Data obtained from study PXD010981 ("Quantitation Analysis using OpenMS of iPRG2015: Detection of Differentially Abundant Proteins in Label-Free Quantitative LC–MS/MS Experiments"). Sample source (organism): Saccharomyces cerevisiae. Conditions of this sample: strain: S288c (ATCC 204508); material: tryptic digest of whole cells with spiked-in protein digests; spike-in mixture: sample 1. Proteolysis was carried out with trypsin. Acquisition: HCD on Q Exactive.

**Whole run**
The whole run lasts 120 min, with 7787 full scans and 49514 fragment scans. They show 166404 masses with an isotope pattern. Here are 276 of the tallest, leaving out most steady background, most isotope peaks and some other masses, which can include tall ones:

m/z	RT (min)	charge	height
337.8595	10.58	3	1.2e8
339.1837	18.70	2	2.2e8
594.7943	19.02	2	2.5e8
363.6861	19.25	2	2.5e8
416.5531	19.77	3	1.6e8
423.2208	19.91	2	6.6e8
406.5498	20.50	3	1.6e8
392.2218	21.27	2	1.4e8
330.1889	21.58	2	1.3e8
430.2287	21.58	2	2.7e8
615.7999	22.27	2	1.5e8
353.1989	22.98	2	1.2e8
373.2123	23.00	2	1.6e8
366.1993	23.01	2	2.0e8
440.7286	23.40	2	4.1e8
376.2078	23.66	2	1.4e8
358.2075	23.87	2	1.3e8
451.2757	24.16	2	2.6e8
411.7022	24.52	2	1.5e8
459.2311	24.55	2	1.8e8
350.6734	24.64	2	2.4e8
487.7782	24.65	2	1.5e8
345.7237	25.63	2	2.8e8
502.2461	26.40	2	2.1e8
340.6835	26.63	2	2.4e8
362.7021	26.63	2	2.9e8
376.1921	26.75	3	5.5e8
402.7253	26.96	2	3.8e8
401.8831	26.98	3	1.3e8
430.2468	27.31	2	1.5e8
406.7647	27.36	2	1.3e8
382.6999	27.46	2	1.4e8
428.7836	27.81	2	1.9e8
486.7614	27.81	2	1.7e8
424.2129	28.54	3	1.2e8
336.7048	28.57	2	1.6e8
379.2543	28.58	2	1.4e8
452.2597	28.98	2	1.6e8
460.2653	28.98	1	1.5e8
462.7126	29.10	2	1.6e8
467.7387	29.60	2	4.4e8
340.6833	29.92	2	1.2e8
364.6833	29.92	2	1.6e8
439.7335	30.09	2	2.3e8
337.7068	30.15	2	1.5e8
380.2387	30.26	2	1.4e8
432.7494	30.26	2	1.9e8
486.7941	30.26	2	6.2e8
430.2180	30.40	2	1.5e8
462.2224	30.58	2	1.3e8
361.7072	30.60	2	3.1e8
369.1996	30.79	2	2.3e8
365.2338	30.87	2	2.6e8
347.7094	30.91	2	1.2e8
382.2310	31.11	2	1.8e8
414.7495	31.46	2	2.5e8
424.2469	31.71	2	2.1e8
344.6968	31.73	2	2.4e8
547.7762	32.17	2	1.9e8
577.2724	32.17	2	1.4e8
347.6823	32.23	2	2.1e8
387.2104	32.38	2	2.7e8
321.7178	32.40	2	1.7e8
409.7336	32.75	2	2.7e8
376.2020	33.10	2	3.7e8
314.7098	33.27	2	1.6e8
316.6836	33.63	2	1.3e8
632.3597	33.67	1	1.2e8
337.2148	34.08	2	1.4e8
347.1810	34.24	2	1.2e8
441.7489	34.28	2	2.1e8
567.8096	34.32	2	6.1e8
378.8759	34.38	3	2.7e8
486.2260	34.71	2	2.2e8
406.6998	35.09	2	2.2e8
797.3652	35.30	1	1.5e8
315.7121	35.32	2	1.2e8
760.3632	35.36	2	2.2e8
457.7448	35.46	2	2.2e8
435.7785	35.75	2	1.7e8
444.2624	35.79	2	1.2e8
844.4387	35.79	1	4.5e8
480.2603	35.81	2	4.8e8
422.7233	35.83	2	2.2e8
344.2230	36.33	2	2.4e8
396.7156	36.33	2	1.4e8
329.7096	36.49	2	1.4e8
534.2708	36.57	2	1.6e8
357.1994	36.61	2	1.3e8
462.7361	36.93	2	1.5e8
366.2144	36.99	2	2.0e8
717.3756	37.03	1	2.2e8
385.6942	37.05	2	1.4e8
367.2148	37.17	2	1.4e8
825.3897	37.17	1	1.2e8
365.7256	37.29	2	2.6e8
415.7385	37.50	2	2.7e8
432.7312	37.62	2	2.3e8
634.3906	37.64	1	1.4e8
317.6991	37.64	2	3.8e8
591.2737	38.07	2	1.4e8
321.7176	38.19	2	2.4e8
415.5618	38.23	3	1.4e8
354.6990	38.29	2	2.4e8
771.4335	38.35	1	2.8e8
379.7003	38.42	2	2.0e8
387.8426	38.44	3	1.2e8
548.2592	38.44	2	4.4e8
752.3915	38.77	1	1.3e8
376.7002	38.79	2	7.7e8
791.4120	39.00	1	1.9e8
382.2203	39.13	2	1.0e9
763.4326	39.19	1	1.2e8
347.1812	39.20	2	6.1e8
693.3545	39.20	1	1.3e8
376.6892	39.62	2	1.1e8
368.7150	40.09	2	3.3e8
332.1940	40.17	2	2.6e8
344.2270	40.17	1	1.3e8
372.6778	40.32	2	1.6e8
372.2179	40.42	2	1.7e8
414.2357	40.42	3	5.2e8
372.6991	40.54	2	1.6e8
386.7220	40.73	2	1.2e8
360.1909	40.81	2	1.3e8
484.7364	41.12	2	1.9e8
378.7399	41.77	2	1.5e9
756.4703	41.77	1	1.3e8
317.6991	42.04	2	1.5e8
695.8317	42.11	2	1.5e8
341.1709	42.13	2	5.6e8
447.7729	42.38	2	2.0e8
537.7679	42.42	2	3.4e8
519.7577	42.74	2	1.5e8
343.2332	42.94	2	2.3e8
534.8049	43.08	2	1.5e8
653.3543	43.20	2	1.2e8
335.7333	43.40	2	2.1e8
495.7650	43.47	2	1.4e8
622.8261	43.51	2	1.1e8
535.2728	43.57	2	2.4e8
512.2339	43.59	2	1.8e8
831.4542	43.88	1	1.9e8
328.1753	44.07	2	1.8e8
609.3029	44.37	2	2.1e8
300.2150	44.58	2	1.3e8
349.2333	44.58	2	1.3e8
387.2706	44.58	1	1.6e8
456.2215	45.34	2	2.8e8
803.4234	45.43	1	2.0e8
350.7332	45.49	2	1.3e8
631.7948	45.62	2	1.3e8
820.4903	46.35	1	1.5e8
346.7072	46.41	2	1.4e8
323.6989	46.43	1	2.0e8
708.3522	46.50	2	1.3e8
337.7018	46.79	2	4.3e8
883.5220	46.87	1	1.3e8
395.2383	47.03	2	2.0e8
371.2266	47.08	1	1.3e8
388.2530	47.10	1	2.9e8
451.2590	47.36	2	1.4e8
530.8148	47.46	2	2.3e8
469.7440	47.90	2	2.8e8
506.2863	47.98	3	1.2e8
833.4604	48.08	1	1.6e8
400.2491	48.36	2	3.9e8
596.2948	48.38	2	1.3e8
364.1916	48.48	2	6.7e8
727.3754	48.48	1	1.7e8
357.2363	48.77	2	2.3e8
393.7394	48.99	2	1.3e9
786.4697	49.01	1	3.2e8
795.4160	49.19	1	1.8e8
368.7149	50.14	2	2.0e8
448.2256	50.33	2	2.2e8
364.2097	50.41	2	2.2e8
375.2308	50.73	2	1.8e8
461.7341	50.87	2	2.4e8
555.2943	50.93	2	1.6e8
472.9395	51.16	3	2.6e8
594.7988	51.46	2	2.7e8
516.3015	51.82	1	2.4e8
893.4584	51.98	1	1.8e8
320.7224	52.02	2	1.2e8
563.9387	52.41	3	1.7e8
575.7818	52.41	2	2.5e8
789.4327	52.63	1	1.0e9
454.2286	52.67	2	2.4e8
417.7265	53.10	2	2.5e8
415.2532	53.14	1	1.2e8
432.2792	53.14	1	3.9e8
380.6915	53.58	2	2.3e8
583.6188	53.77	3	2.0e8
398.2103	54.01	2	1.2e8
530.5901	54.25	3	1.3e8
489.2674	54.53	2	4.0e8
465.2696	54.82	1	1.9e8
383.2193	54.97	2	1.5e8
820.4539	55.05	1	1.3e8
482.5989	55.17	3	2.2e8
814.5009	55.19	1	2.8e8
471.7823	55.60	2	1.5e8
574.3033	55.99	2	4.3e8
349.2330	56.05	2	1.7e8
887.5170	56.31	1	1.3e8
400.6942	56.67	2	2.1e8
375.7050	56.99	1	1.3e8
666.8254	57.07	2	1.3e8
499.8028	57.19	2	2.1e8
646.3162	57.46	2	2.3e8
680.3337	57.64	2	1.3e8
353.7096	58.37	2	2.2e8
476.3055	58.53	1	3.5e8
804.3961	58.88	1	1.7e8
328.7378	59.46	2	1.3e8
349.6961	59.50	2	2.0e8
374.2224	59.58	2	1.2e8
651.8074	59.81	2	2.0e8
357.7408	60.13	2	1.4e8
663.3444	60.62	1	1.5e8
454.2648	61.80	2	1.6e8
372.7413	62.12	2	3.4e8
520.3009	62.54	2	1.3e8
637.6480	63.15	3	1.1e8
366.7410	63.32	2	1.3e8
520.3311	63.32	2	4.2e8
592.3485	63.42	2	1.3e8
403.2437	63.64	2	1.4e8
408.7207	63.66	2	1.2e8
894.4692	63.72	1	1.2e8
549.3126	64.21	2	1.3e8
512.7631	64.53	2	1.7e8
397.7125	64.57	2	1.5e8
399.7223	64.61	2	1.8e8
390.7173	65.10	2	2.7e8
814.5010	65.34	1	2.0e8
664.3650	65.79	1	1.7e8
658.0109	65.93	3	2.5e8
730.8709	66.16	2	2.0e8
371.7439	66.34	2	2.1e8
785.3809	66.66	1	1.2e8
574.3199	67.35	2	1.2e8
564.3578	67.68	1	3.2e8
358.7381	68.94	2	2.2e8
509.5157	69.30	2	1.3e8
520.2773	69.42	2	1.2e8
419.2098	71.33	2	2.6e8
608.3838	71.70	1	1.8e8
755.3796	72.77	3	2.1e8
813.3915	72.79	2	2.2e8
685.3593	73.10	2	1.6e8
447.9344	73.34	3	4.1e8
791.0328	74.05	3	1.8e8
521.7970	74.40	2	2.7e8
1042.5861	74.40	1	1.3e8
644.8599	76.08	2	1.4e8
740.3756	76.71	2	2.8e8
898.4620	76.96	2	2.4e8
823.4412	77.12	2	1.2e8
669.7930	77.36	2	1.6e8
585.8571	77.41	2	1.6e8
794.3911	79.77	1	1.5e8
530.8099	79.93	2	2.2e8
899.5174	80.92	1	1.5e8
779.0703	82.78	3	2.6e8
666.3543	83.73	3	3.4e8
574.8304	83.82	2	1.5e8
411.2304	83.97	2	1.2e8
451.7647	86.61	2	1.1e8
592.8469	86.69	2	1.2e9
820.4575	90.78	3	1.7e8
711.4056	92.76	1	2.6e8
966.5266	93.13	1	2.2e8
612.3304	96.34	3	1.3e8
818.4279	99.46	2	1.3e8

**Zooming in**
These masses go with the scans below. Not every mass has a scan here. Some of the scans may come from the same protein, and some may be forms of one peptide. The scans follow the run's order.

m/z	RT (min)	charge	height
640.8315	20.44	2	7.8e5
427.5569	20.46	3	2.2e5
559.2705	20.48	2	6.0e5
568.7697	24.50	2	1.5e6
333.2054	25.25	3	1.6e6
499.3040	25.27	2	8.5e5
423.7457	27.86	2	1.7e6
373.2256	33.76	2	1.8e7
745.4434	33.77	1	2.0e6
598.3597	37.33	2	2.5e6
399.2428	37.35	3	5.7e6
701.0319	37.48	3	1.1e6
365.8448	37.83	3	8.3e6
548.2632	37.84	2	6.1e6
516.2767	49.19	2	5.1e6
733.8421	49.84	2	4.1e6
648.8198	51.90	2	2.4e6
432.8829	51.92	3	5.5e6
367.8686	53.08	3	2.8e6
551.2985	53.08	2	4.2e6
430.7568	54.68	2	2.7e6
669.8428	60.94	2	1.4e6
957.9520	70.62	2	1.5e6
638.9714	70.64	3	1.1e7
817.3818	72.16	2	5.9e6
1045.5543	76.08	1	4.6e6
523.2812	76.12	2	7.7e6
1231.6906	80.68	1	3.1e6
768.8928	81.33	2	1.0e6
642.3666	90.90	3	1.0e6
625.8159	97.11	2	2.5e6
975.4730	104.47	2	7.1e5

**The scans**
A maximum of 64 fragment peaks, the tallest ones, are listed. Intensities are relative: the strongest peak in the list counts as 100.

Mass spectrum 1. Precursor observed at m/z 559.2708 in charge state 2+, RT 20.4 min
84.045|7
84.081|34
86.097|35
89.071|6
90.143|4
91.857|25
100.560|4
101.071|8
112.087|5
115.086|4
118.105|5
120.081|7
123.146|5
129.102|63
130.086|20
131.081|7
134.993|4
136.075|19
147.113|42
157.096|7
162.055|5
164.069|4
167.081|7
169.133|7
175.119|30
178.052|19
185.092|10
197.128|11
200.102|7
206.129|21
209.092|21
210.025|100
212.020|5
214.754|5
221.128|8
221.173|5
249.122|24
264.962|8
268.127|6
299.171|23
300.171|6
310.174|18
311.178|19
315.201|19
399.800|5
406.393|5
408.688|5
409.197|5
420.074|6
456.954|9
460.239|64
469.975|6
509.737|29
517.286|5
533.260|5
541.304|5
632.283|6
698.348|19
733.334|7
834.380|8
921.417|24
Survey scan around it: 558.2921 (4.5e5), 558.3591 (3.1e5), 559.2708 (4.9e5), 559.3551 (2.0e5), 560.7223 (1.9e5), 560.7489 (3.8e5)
Annotation: 84.045 immonium E-H2O, 84.081 immonium K-NH3, 129.102 y1-H2O+, 130.086 y1-NH3+, 147.113 y1+, 169.133 a2+, 197.128 b2+, 408.688 y8-H2O++, 460.239 y4+, 509.737 y10++, 632.283 y6+, 733.334 y7+, 834.380 y8+, 921.417 y9+
Possible sequences: {"VPSTTGDPSEK": 0.99}
Source protein: Serine/threonine protein kinase KIN1 (KIN1, P13185)

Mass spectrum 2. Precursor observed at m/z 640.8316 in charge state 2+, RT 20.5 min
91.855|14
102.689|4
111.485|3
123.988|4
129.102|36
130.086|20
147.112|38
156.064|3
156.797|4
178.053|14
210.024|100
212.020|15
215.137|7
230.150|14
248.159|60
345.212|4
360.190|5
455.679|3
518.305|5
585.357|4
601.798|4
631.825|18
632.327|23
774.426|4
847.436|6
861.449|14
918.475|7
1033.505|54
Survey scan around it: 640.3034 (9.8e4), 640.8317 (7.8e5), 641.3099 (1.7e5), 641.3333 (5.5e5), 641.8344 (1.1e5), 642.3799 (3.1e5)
Annotation: 129.102 y1-H2O+, 130.086 y1-NH3+, 147.112 y1+, 230.150 y2-H2O+, 248.159 y2+, 360.190 b6++, 518.305 b4+, 631.825 parent-H2O++, 632.327 parent-H2O++ iso1, 847.436 b7+, 918.475 b8+, 1033.505 b9+
Possible sequences: {"RVYVNSQADTK": 0.99}
Source protein: Imidazole glycerol phosphate synthase hisHF (HIS7, P33734)

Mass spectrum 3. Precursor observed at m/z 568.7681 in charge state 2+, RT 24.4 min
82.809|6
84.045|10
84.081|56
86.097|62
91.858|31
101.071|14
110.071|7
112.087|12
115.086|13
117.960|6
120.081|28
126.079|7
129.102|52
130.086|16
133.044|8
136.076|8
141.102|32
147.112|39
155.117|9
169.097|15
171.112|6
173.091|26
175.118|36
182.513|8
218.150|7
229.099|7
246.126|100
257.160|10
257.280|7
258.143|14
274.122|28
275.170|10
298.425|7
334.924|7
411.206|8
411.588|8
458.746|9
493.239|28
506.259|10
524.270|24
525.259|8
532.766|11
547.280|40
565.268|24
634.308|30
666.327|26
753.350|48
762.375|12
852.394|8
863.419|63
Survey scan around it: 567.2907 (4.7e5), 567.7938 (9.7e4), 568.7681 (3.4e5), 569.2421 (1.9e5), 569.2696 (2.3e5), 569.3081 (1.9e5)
Annotation: 84.045 immonium Q-NH3, 86.097 immonium L/I, 101.071 immonium Q, 112.087 immonium R-NH3, 133.044 a1+, 175.118 y1+, 246.126 a2+, 274.122 b2+, 547.280 y5+, 634.308 y6+, 762.375 y7+, 863.419 y8+
Possible sequences: {"C[+57.0215]LTQSPTSSR": 0.98}
Source protein: mRNA-capping enzyme subunit alpha (CEG1, Q01159)

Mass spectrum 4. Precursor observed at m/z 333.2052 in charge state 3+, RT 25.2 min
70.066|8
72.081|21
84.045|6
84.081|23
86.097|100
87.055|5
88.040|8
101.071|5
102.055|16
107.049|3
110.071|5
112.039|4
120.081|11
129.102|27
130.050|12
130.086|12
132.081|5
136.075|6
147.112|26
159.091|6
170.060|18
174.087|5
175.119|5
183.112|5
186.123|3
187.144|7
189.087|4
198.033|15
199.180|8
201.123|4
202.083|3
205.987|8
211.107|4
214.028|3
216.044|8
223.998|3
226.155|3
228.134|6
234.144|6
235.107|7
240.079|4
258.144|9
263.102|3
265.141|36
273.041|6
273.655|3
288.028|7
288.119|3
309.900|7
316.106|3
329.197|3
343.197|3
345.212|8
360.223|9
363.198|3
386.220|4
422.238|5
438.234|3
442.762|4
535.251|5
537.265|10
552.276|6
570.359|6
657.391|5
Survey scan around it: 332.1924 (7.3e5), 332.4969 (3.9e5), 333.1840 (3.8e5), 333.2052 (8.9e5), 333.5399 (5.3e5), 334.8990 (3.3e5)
Annotation: 70.066 immonium P, 84.081 immonium K-NH3, 86.097 immonium L/I, 87.055 immonium N, 129.102 y1-H2O+, 130.086 y1-NH3+, 147.112 y1+, 199.180 a2+, 329.197 y6++, 345.212 y3+, 386.220 y7++, 442.762 y8++, 570.359 y5+, 657.391 y6+
Possible sequences: {"LLNSPKPTK": 0.99}
Source protein: mRNA-capping enzyme subunit alpha (CEG1, Q01159)

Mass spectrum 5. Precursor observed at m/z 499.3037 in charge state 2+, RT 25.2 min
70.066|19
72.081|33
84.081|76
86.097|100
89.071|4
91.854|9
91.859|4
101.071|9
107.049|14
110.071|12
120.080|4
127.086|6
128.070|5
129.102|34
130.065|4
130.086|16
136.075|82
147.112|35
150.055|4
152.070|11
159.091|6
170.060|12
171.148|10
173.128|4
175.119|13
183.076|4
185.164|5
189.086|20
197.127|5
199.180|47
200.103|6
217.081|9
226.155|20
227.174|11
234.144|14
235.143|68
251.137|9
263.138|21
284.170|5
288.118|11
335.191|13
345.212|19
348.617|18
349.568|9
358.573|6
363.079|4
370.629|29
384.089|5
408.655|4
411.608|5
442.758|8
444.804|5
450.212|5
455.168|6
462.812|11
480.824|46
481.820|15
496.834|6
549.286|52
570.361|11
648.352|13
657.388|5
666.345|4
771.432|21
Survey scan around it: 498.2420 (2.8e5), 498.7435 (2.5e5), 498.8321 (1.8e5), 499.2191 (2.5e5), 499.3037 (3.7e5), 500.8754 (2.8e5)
Same neutral mass as scan 4, in a different charge state and at about the same time. Recurring here: scan 4's y1+, y3+, y5+, y6+ and y8++.
Annotation: 70.066 immonium P, 84.081 immonium K-NH3, 86.097 immonium L/I, 129.102 y1-H2O+, 130.086 y1-NH3+, 147.112 y1+, 199.180 a2+, 227.174 b2+, 345.212 y3+, 442.758 y8++, 570.361 y5+, 657.388 y6+, 771.432 y7+
Possible sequences: {"LLNSPKPTK": 0.99}
Source protein: mRNA-capping enzyme subunit alpha (CEG1, Q01159)

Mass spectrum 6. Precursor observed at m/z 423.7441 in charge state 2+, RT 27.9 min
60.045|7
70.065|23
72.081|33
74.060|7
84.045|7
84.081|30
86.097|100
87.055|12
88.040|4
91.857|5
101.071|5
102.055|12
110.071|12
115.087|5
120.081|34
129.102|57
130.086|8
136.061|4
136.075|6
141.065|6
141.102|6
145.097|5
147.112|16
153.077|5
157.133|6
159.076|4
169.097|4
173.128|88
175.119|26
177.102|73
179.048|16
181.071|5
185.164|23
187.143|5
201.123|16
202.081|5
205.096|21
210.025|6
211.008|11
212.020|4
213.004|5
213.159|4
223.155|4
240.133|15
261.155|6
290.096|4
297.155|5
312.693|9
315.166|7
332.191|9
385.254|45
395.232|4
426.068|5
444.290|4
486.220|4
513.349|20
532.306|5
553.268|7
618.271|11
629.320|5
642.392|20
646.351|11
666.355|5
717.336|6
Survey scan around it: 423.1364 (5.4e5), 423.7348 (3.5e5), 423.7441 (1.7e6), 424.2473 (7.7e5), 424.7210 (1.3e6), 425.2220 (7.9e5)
Annotation: 70.065 immonium P, 84.045 immonium E-H2O, 84.081 immonium K-NH3, 86.097 immonium L/I, 102.055 immonium E, 120.081 immonium F, 175.119 y1+, 177.102 a2+, 205.096 b2+, 312.693 y5-H2O++, 385.254 y3+, 395.232 y6++, 513.349 y4+, 642.392 y5+
Possible sequences: {"GFEKPIR": 0.98}
Source protein: Imidazole glycerol phosphate synthase hisHF (HIS7, P33734)

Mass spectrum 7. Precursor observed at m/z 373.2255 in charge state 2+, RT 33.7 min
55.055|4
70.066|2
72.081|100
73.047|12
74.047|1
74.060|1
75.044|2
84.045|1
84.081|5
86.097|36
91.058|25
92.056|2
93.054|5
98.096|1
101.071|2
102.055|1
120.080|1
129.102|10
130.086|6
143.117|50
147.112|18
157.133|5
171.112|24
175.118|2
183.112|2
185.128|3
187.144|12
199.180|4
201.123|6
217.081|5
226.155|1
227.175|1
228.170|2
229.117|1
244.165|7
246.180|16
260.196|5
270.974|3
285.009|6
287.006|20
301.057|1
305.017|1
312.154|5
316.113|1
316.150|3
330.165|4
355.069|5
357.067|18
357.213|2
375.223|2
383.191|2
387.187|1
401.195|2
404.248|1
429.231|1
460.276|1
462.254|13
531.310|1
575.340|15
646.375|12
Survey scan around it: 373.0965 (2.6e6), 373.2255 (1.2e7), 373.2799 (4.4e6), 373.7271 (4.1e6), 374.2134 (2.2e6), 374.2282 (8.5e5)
Annotation: 72.081 immonium V, 84.045 immonium E-H2O, 84.081 immonium K-NH3, 86.097 immonium L/I, 102.055 immonium E, 129.102 y1-H2O+, 130.086 y1-NH3+, 143.117 a2+, 147.112 y1+, 157.133 internal-AI-CO, 171.112 b2+, 183.112 internal-IS-H2O, 185.128 internal-AI, 201.123 internal-IS, 217.081 internal-SE, 228.170 y2-H2O+, 229.117 internal-EV, 246.180 y2+, 312.154 internal-ISE-H2O, 316.150 internal-SEV, 330.165 internal-ISE, 357.213 y3-H2O+, 375.223 y3+, 429.231 internal-ISEV, 462.254 y4+, 575.340 y5+, 646.375 y6+
Possible sequences: {"VAISEVK": 0.99}
Source protein: RuvB-like protein 1 (RVB1, Q03940)

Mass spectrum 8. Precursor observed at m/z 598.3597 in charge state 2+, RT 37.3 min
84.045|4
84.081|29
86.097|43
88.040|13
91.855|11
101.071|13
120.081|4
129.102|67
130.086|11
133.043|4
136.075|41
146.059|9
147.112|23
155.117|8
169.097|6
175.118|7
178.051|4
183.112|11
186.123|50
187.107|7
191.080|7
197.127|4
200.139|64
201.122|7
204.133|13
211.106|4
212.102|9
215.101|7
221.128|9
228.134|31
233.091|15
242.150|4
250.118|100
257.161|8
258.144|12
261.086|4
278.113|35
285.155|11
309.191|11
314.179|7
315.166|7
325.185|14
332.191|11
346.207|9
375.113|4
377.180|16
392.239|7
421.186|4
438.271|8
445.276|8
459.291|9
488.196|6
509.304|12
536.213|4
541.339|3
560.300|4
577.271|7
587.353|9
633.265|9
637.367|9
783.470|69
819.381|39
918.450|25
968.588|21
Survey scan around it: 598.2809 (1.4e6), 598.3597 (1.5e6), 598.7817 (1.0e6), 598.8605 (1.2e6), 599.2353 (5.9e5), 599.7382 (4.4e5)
Annotation: 84.045 immonium Q-NH3, 84.081 immonium K-NH3, 86.097 immonium L/I, 101.071 immonium Q, 129.102 y1-H2O+, 130.086 y1-NH3+, 147.112 y1+, 200.139 a2+, 211.106 b2-NH3+, 228.134 b2+, 257.161 a3+, 258.144 y2-NH3+, 285.155 b3+, 325.185 internal-PVQ, 346.207 y3+, 392.239 y7++, 438.271 internal-PVQL, 459.291 y4+, 509.304 internal-PVQLA, 541.339 y10++, 587.353 y5+, 637.367 internal-PVQLAQ, 783.470 y7+, 968.588 y9+
Possible sequences: {"NLGKPVQLAQK": 0.99}
Source protein: Imidazole glycerol phosphate synthase hisHF (HIS7, P33734)

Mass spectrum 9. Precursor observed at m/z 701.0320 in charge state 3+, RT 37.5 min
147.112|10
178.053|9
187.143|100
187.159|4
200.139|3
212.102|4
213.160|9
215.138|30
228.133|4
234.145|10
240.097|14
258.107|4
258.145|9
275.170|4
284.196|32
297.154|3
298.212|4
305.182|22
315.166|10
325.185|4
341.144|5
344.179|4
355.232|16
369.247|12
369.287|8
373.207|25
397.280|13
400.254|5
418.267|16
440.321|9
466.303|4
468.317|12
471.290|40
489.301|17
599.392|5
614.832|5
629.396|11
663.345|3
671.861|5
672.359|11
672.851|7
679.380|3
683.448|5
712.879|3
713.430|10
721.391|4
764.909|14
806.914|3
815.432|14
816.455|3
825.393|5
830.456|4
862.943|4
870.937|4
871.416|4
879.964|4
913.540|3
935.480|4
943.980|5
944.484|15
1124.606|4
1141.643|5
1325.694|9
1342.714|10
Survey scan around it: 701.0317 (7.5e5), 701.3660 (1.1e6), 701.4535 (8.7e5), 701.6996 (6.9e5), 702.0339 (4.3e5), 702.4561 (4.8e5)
Annotation: 147.112 y1+, 187.143 a2+, 200.139 internal-IN-CO, 215.138 b2+, 228.133 internal-IN, 240.097 internal-EQ-H2O, 258.107 internal-EQ, 258.145 y2-NH3+, 275.170 y2+, 297.154 internal-NSI-H2O, 315.166 internal-NSI, 325.185 internal-PVQ, 344.179 b3+, 471.290 y4+, 599.392 y5+, 614.832 y11++, 663.345 y12-NH3++, 671.861 y12++, 712.879 y13-NH3++, 713.430 y6+, 721.391 y13++, 764.909 y14++, 806.914 b15-H2O++, 815.432 y15++, 870.937 y16-NH3++, 913.540 y8+, 935.480 y17-NH3++, 943.980 y17++, 1124.606 y10-NH3+, 1141.643 y10+, 1325.694 y12-NH3+, 1342.714 y12+
Possible sequences: {"TIEQTSVNSNNSINKPVQK": 0.99}
Source protein: Serine/threonine protein kinase KIN1 (KIN1, P13185)

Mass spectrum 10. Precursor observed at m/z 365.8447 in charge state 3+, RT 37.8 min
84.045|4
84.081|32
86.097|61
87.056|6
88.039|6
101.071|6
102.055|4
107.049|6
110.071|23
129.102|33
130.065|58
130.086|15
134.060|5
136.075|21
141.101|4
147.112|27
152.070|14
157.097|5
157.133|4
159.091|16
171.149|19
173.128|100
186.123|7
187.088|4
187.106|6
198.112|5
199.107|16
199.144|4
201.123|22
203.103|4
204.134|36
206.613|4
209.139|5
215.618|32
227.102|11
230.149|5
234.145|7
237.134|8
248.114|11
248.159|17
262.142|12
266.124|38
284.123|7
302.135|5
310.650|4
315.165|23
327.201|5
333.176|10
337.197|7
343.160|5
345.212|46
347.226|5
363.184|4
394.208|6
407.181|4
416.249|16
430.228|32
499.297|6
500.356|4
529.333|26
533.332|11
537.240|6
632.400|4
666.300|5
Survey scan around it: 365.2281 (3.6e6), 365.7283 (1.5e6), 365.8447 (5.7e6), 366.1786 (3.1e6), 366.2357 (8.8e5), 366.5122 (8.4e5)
Annotation: 84.045 immonium E-H2O, 84.081 immonium K-NH3, 88.039 immonium D, 101.071 a2+, 102.055 immonium E, 110.071 immonium H, 129.102 y1-H2O+, 130.086 y1-NH3+, 147.112 y1+, 159.091 immonium W, 186.123 y2-H2O+, 187.106 y2-NH3+, 204.134 y2+, 206.613 y4-H2O++, 215.618 y4++, 248.114 b3-H2O+, 266.124 b3+, 284.123 internal-PEG, 315.165 y3-H2O+, 333.176 y3+, 430.228 y4+, 666.300 b6+
Possible sequences: {"GAHVWDPEGK": 0.99}
Source protein: Ornithine aminotransferase (CAR2, P07991)

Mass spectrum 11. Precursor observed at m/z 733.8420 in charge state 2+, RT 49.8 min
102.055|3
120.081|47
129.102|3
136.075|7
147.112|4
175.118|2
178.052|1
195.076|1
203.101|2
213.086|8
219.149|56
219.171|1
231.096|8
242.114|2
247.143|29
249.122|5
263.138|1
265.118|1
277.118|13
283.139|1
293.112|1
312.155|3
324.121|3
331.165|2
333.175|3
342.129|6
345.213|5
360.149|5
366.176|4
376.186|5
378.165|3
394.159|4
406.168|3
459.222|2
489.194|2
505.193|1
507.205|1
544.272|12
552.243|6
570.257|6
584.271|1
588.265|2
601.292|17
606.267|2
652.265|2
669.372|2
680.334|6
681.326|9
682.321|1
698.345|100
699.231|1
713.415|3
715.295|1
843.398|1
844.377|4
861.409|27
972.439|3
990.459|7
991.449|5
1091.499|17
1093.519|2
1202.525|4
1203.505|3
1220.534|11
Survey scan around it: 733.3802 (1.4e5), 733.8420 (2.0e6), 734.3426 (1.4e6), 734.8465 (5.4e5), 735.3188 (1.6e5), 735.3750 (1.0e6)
Annotation: 102.055 immonium E, 120.081 immonium F, 129.102 y1-H2O+, 136.075 immonium Y, 147.112 y1+, 203.101 internal-ET-CO, 213.086 internal-ET-H2O, 219.149 a2+, 231.096 internal-ET, 247.143 b2+, 249.122 internal-FE-CO, 265.118 internal-EY-CO, 277.118 internal-FE, 293.112 internal-EY, 333.175 y3+, 366.176 internal-PGPN, 376.186 b3+, 378.165 internal-FET, 394.159 internal-TEY, 459.222 b4-H2O+, 507.205 internal-FETE, 544.272 y5+, 552.243 internal-PGPNGE, 584.271 y6-NH3+, 588.265 b5-H2O+, 601.292 y6+, 680.334 y7-H2O+, 698.345 y7+, 843.398 y8-H2O+, 844.377 y8-NH3+, 861.409 y8+, 972.439 y9-H2O+, 990.459 y9+, 1091.499 y10+, 1202.525 y11-H2O+, 1203.505 y11-NH3+, 1220.534 y11+
Possible sequences: {"VFETEYPGPNGEK": 0.99}
Source protein: Imidazole glycerol phosphate synthase hisHF (HIS7, P33734)

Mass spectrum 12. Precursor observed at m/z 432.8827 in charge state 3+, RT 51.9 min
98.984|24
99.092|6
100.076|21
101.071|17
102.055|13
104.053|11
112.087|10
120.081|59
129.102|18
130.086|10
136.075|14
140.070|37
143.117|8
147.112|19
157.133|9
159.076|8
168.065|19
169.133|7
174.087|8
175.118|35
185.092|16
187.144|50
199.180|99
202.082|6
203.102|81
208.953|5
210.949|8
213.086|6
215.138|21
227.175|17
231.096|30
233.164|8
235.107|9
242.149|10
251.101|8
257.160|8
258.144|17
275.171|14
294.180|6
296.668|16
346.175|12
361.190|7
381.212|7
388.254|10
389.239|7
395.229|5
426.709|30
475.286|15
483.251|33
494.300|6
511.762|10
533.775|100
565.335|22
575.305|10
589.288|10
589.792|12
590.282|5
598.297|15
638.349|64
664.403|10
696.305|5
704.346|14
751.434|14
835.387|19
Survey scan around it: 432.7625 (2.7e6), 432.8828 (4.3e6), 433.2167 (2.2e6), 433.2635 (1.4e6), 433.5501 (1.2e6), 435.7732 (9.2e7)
Annotation: 102.055 immonium E, 104.053 immonium M, 112.087 immonium R-NH3, 120.081 immonium F, 175.118 y1+, 203.102 a2+, 213.086 b2-H2O+, 231.096 b2+, 296.668 y4++, 346.175 internal-TLM, 361.190 y5++, 426.709 y6++, 483.251 y7++, 533.775 y8++, 575.305 y4-NH3+, 589.288 y9-H2O++, 589.792 y9-H2O++ iso1, 598.297 y9++, 704.346 y5-NH3+, 835.387 y6-NH3+
Possible sequences: {"TETLMENFRR": 0.99}
Source protein: RuvB-like protein 1 (RVB1, Q03940)

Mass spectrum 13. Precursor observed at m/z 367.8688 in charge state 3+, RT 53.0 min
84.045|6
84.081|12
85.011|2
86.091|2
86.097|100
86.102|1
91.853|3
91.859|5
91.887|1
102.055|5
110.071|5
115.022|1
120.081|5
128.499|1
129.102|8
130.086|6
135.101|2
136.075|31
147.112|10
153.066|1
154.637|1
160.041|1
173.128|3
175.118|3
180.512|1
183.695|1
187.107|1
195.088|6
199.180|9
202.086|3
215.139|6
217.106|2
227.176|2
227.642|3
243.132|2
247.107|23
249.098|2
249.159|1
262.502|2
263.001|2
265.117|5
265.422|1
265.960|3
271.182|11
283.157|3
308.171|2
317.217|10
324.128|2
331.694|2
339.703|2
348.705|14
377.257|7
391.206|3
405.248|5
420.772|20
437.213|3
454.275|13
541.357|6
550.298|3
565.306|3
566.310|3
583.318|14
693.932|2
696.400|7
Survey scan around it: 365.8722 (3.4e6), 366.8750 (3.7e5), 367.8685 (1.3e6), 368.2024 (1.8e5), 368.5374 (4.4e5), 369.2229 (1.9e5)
Annotation: 84.045 immonium E-H2O, 84.081 immonium K-NH3, 86.097 immonium L/I, 102.055 a1+, 110.071 immonium H, 129.102 y1-H2O+, 130.086 y1-NH3+, 136.075 immonium Y, 147.112 y1+, 195.088 internal-HG, 199.180 internal-LL-CO, 215.139 internal-LE-CO, 227.176 internal-LL, 227.642 y4++, 243.132 internal-LE, 265.117 a2+, 283.157 y5-H2O++, 308.171 internal-HGL, 317.217 y3+, 324.128 internal-EHG, 339.703 y6-H2O++, 348.705 y6++, 405.248 y7++, 437.213 internal-LEHG, 454.275 y4+, 565.306 y5-H2O+, 583.318 y5+, 696.400 y6+
Possible sequences: {"EYLLEHGLK": 0.99}
Source protein: Imidazole glycerol phosphate synthase hisHF (HIS7, P33734)

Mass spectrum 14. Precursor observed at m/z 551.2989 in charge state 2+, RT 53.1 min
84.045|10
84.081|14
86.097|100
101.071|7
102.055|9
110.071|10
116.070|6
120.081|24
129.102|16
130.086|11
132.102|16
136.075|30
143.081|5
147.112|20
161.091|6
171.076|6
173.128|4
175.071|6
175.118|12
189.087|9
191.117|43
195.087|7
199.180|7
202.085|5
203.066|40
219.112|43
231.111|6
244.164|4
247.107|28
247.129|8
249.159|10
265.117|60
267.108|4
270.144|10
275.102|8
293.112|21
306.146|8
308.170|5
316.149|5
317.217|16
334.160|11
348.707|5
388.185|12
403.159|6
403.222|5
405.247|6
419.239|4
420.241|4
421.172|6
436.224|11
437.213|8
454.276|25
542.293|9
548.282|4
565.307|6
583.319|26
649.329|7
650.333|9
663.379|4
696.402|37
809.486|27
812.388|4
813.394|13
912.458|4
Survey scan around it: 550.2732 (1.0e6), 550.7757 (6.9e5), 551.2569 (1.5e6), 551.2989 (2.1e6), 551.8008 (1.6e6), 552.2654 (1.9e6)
The same neutral mass as scan 13, in a different charge state and at about the same time. Shared peaks include scan 13's y1+, y3+, y4+, y5+, y6+, y6++ and y7++.
Annotation: 84.045 immonium E-H2O, 84.081 immonium K-NH3, 86.097 immonium L/I, 102.055 a1+, 110.071 immonium H, 129.102 y1-H2O+, 130.086 y1-NH3+, 136.075 immonium Y, 147.112 y1+, 195.087 internal-HG, 265.117 a2+, 267.108 internal-EH, 275.102 b2-H2O+, 293.112 b2+, 308.170 internal-HGL, 317.217 y3+, 348.707 y6++, 388.185 b3-H2O+, 405.247 y7++, 437.213 internal-LEHG, 454.276 y4+, 542.293 parent-H2O++, 565.307 y5-H2O+, 583.319 y5+, 696.402 y6+, 809.486 y7+
Possible sequences: {"EYLLEHGLK": 0.99}
Source protein: Imidazole glycerol phosphate synthase hisHF (HIS7, P33734)

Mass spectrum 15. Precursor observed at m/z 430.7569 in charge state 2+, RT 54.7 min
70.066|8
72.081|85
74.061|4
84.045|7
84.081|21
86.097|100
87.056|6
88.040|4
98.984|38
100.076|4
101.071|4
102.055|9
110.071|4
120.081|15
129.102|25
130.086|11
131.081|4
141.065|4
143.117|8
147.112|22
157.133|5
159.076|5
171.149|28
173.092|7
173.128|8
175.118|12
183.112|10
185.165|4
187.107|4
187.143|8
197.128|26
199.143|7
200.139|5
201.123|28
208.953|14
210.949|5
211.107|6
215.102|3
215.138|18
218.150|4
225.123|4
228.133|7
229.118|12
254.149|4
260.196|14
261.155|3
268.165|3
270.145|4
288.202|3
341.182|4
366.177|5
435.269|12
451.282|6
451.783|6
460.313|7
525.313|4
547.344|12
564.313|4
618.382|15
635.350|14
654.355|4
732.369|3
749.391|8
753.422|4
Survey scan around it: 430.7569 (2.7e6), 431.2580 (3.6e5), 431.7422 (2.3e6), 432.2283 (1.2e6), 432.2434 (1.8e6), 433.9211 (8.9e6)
Annotation: 84.045 immonium E-H2O, 84.081 immonium K-NH3, 86.097 immonium L/I, 102.055 a1+, 129.102 y1-H2O+, 130.086 y1-NH3+, 147.112 y1+, 215.138 a2+, 225.123 b2-H2O+, 260.196 y2+, 460.313 y4+, 547.344 y5+, 618.382 y6+
Possible sequences: {"ELASSILK": 0.98}
Source protein: Serine/threonine protein kinase KIN1 (KIN1, P13185)

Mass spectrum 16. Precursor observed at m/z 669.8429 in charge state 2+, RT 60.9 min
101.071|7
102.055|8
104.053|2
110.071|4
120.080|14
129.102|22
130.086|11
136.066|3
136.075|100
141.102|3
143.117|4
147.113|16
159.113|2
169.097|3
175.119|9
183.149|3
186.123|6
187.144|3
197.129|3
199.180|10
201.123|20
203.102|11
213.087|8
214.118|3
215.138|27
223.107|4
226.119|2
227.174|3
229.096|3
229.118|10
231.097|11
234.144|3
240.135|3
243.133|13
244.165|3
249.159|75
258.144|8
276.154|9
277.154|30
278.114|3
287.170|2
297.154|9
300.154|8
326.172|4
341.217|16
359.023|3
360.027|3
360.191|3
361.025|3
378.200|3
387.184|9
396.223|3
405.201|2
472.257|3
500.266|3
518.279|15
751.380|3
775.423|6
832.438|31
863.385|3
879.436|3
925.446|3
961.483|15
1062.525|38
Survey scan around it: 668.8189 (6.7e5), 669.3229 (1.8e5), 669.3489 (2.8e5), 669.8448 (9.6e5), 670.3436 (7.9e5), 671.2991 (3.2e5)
Annotation: 102.055 immonium E, 129.102 y1-H2O+, 130.086 y1-NH3+, 136.075 immonium Y, 147.113 y1+, 187.144 internal-LT-CO, 197.129 internal-LT-H2O, 199.180 internal-IL-CO, 201.123 internal-SI, 203.102 internal-TE-CO, 213.087 internal-TE-H2O, 215.138 internal-LT, 227.174 internal-IL, 231.097 internal-TE, 243.133 internal-LE, 249.159 a2+, 258.144 y2-H2O+, 276.154 y2+, 277.154 b2+, 360.191 b3-H2O+, 378.200 b3+, 387.184 y3-H2O+, 405.201 y3+, 500.266 y4-H2O+, 518.279 y4+, 775.423 y7+, 832.438 y8+, 961.483 y9+, 1062.525 y10+
Possible sequences: {"YLTEGGSILEEK": 0.99}
Source protein: Structural maintenance of chromosomes protein 1 (SMC1, P32908)

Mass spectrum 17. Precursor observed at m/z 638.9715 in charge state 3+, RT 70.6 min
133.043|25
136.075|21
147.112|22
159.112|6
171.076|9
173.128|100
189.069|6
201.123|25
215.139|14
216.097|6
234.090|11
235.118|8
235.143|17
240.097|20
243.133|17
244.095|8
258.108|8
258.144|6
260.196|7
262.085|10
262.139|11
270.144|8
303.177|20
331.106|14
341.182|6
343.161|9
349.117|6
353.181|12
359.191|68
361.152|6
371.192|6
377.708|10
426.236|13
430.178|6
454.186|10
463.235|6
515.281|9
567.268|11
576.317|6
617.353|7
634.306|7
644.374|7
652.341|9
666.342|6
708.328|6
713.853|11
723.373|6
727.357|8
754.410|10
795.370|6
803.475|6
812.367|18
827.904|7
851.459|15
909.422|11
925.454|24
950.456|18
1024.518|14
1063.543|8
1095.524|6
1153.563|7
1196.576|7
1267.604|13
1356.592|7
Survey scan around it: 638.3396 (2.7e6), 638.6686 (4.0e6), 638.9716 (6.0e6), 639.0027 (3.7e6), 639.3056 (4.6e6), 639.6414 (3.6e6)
Annotation: 133.043 immonium C(cam), 147.112 y1+, 173.128 a2+, 201.123 b2+, 234.090 internal-C[+57.0215]T-CO, 258.144 y5++, 262.085 internal-C[+57.0215]T, 262.139 y2+, 331.106 internal-C[+57.0215]TS-H2O, 341.182 y3-H2O+, 343.161 internal-VNE, 349.117 internal-C[+57.0215]TS, 359.191 y3+, 361.152 b3+, 454.186 internal-C[+57.0215]HGV, 463.235 y8++, 515.281 y5+, 634.306 y11++, 652.341 y6+, 727.357 y13++, 812.367 y7+, 925.454 y8+, 1024.518 y9+, 1153.563 y10+, 1267.604 y11+
Possible sequences: {"SLC[+57.0215]TSVNEVIC[+57.0215]HGVPDK": 0.99}
Source protein: Methionine aminopeptidase 1 (MAP1, Q01662)

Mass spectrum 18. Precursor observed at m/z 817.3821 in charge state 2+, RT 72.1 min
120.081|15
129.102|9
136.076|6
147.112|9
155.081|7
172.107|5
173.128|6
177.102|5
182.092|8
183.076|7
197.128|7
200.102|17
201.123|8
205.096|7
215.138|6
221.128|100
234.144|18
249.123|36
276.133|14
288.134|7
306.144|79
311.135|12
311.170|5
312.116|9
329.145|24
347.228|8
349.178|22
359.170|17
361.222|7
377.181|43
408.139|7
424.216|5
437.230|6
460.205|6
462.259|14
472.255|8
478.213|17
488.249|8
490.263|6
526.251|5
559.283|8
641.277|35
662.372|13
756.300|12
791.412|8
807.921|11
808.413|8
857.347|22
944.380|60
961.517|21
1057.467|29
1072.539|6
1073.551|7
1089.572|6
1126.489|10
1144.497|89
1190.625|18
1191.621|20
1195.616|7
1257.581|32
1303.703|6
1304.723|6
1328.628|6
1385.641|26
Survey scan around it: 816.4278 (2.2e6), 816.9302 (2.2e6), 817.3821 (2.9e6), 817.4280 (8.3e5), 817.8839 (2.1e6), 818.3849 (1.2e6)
Annotation: 120.081 immonium F, 129.102 y1-H2O+, 136.076 immonium Y, 147.112 y1+, 173.128 internal-IS-CO, 177.102 internal-FG-CO, 201.123 internal-IS, 205.096 internal-FG, 221.128 a2+, 234.144 y2+, 249.123 b2+, 276.133 internal-FGA, 288.134 b3-H2O+, 306.144 b3+, 359.170 b4-H2O+, 377.181 b4+, 408.139 internal-DYE, 460.205 y4-H2O+, 472.255 b5-H2O+, 478.213 y4+, 490.263 b5+, 559.283 b6-H2O+, 641.277 y5+, 756.300 y6+, 857.347 y7+, 944.380 y8+, 1057.467 y9+, 1126.489 y10-H2O+, 1144.497 y10+, 1257.581 y11+, 1328.628 y12+, 1385.641 y13+
Possible sequences: {"TFGAISLSTDYEDSK": 0.99}
Source protein: Ornithine aminotransferase (CAR2, P07991)

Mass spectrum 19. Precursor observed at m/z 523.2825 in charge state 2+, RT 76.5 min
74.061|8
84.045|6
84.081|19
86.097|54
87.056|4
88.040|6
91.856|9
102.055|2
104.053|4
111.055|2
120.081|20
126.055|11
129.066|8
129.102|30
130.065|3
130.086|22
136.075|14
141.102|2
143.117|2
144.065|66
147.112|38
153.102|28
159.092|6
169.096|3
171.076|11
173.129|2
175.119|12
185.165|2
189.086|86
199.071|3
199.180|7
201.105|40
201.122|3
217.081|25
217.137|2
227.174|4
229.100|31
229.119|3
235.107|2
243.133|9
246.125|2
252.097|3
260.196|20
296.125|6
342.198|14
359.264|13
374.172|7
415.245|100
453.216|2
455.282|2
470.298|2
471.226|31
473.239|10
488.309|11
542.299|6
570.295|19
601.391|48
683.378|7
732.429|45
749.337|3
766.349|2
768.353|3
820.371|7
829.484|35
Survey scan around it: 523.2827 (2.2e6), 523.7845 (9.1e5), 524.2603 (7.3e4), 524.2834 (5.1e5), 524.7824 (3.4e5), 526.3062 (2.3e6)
Annotation: 74.061 immonium T, 84.045 immonium E-H2O, 84.081 immonium K-NH3, 86.097 immonium L/I, 88.040 a1+, 102.055 immonium E, 104.053 immonium M, 129.102 y1-H2O+, 130.086 y1-NH3+, 147.112 y1+, 189.086 a2+, 199.071 b2-H2O+, 201.105 internal-PM-CO, 201.122 internal-EV-CO, 217.081 b2+, 229.100 internal-PM, 229.119 internal-EV, 243.133 internal-LE, 260.196 y2+, 296.125 b3-H2O+, 359.264 y3+, 374.172 internal-MLE, 415.245 y7++, 455.282 internal-LEVL, 470.298 y4-H2O+, 471.226 internal-PMLE, 473.239 internal-MLEV, 488.309 y4+, 570.295 internal-PMLEV, 601.391 y5+, 683.378 internal-PMLEVL, 732.429 y6+, 768.353 b7-H2O+, 829.484 y7+
Possible sequences: {"DTPMLEVLK": 0.99}
Source protein: Imidazole glycerol phosphate synthase hisHF (HIS7, P33734)

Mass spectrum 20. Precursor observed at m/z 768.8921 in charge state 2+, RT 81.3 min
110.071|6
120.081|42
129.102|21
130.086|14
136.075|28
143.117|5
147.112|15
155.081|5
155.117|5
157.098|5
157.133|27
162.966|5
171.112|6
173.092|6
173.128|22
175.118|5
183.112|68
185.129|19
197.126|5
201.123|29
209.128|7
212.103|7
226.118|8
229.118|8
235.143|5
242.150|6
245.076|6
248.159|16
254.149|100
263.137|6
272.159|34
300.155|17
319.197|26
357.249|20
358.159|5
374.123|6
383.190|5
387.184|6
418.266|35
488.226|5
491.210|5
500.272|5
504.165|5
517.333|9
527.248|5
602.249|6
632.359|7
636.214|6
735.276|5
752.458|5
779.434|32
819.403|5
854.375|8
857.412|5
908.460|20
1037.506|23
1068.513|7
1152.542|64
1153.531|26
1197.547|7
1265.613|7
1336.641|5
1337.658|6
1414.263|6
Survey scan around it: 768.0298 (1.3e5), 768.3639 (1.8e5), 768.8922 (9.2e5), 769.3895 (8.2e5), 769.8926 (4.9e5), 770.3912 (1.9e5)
Annotation: 120.081 immonium F, 129.102 y1-H2O+, 130.086 y1-NH3+, 143.117 internal-VA-CO, 147.112 y1+, 155.081 internal-AT-H2O, 157.133 internal-AL-CO, 171.112 internal-VA, 173.092 internal-AT, 173.128 a2+, 183.112 b2-H2O+, 185.129 internal-AL, 201.123 b2+, 229.118 internal-LD, 245.076 internal-DE, 248.159 y2+, 254.149 b3-H2O+, 272.159 b3+, 300.155 internal-ALD, 319.197 y3+, 358.159 internal-LDE, 387.184 internal-SALD, 418.266 y4+, 491.210 internal-EFDV, 500.272 b5+, 517.333 y5+, 632.359 y6+, 779.434 y7+, 908.460 y8+, 1037.506 y9+, 1152.542 y10+, 1265.613 y11+, 1336.641 y12+
Possible sequences: {"LSALDEEFDVVATK": 0.99}
Source protein: SWI5-dependent HO expression protein 2 (SHE2, P36068)

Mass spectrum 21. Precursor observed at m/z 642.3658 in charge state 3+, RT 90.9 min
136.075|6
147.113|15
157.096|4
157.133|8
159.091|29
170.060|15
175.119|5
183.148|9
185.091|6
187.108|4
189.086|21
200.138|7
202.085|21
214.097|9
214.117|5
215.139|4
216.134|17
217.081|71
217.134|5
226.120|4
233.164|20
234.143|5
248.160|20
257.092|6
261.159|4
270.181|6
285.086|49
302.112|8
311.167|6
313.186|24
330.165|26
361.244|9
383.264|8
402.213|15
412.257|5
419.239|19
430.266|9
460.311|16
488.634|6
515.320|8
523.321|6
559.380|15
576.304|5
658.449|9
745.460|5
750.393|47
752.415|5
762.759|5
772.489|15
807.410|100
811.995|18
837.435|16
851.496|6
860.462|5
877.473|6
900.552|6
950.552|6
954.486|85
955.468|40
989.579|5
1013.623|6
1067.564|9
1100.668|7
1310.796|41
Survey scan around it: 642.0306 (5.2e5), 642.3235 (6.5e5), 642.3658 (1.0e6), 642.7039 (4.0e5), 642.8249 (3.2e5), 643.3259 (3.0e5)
Annotation: nothing assigned
Possible sequences: unknown
Several fragments fit a peptide of similar m/z: SEIFGPSFPFR/2 at m/z 642.32, with 175.119 y1+, 217.081 b2+, 330.165 b3+, 419.239 y3+, 750.393 y6+, 807.410 y7+, 954.486 y8+, 1067.564 y9+

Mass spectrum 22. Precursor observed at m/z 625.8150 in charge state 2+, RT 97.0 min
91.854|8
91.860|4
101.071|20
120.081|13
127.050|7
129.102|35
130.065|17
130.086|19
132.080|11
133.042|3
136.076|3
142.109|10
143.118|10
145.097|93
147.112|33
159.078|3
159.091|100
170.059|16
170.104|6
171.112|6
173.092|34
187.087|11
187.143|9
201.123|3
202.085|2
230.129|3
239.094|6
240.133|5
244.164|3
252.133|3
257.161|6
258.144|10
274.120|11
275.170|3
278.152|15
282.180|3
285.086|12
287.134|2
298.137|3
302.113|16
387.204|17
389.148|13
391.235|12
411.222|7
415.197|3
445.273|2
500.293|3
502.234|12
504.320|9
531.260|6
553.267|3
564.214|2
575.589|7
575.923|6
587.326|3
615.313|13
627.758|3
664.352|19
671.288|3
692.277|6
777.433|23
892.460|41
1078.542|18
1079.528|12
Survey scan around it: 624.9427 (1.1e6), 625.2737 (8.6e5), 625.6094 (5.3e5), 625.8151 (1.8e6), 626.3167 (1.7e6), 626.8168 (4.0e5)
Annotation: 129.102 y1-H2O+, 130.086 y1-NH3+, 133.042 immonium C(cam), 145.097 a2+, 147.112 y1+, 159.091 immonium W, 173.092 b2+, 274.120 internal-LC[+57.0215], 278.152 y2+, 302.113 internal-WD, 387.204 internal-LC[+57.0215]L, 389.148 internal-DLC[+57.0215], 391.235 y3+, 415.197 internal-WDL, 502.234 internal-DLC[+57.0215]L, 504.320 y4+, 531.260 y8-NH3++, 664.352 y5+, 777.433 y6+, 892.460 y7+, 1078.542 y8+
Possible sequences: {"TAWDLC[+57.0215]LLMK": 0.99}
Source protein: Ornithine aminotransferase (CAR2, P07991)

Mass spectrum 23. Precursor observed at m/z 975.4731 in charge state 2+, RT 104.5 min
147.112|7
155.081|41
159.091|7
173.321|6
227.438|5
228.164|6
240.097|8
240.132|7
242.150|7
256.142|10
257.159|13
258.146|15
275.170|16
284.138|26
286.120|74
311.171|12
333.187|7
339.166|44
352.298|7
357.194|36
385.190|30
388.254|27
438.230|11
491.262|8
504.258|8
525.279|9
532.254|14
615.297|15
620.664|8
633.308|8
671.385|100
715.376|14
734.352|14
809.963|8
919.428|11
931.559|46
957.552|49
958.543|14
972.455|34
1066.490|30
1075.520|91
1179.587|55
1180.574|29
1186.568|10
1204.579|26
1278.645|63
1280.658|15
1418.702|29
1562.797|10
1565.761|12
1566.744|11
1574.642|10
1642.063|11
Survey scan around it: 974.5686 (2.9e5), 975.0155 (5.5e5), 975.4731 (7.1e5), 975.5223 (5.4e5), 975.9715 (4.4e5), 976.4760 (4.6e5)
Annotation: 147.112 y1+, 155.081 b2+, 159.091 immonium W, 286.120 b3+, 333.187 y2+, 357.194 a4+, 385.190 b4+, 491.262 y4+, 532.254 b5+, 615.297 b6-H2O+, 633.308 b6+, 734.352 y6+, 1075.520 y9+, 1186.568 y10-H2O+, 1204.579 y10+, 1418.702 y12+, 1565.761 y13+
Possible sequences: {"PGMVFTIEPMINEGTWK": 0.99}
Source protein: Methionine aminopeptidase 1 (MAP1, Q01662)

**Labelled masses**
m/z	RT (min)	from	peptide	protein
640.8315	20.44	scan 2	RVYVNSQADTK	HIS7
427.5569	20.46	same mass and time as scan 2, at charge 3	RVYVNSQADTK	HIS7
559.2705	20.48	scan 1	VPSTTGDPSEK	KIN1
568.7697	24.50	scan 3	C[+57.0215]LTQSPTSSR	CEG1
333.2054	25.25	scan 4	LLNSPKPTK	CEG1
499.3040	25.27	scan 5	LLNSPKPTK	CEG1
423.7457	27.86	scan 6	GFEKPIR	HIS7
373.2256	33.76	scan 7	VAISEVK	RVB1
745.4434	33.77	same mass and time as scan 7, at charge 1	VAISEVK	RVB1
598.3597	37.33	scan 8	NLGKPVQLAQK	HIS7
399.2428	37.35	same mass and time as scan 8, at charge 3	NLGKPVQLAQK	HIS7
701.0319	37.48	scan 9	TIEQTSVNSNNSINKPVQK	KIN1
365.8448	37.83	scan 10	GAHVWDPEGK	CAR2
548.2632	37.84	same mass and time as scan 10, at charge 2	GAHVWDPEGK	CAR2
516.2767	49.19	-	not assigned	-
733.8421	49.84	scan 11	VFETEYPGPNGEK	HIS7
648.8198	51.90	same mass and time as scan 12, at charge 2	TETLMENFRR	RVB1
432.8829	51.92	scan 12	TETLMENFRR	RVB1
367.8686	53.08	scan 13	EYLLEHGLK	HIS7
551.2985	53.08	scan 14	EYLLEHGLK	HIS7
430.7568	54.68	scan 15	ELASSILK	KIN1
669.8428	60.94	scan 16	YLTEGGSILEEK	SMC1
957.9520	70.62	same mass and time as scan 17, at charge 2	SLC[+57.0215]TSVNEVIC[+57.0215]HGVPDK	MAP1
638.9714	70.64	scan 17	SLC[+57.0215]TSVNEVIC[+57.0215]HGVPDK	MAP1
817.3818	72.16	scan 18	TFGAISLSTDYEDSK	CAR2
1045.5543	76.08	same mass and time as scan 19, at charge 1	DTPMLEVLK	HIS7
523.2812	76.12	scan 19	DTPMLEVLK	HIS7
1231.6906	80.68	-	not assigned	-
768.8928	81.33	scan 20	LSALDEEFDVVATK	SHE2
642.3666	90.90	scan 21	not assigned	-
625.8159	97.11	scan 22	TAWDLC[+57.0215]LLMK	CAR2
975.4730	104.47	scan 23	PGMVFTIEPMINEGTWK	MAP1

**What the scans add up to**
- Scans 1, 9 and 15: 3 peptides of Serine/threonine protein kinase KIN1 (KIN1, P13185). These scans cover residues 625-635, 652-670 and 1053-1060 of its 1064 residues.
- Scans 2, 6, 8, 11, 13, 14 and 19: 6 peptides of Imidazole glycerol phosphate synthase hisHF (HIS7, P33734). These scans cover residues 64-70, 275-285, 309-317, 407-417, 420-432 and 538-546 of its 552 residues.
- Scans 3, 4 and 5: 2 peptides of mRNA-capping enzyme subunit alpha (CEG1, Q01159). These scans cover residues 33-41 and 160-169 of its 459 residues.
- Scans 7 and 12: 2 peptides of RuvB-like protein 1 (RVB1, Q03940). These scans cover residues 2-8 and 118-127 of its 463 residues.
- Scans 10, 18 and 22: 3 peptides of Ornithine aminotransferase (CAR2, P07991). These scans cover residues 35-44, 149-163 and 374-383 of its 424 residues.
- Scans 17 and 23: 2 peptides of Methionine aminopeptidase 1 (MAP1, Q01662). These scans cover residues 191-207 and 320-336 of its 387 residues.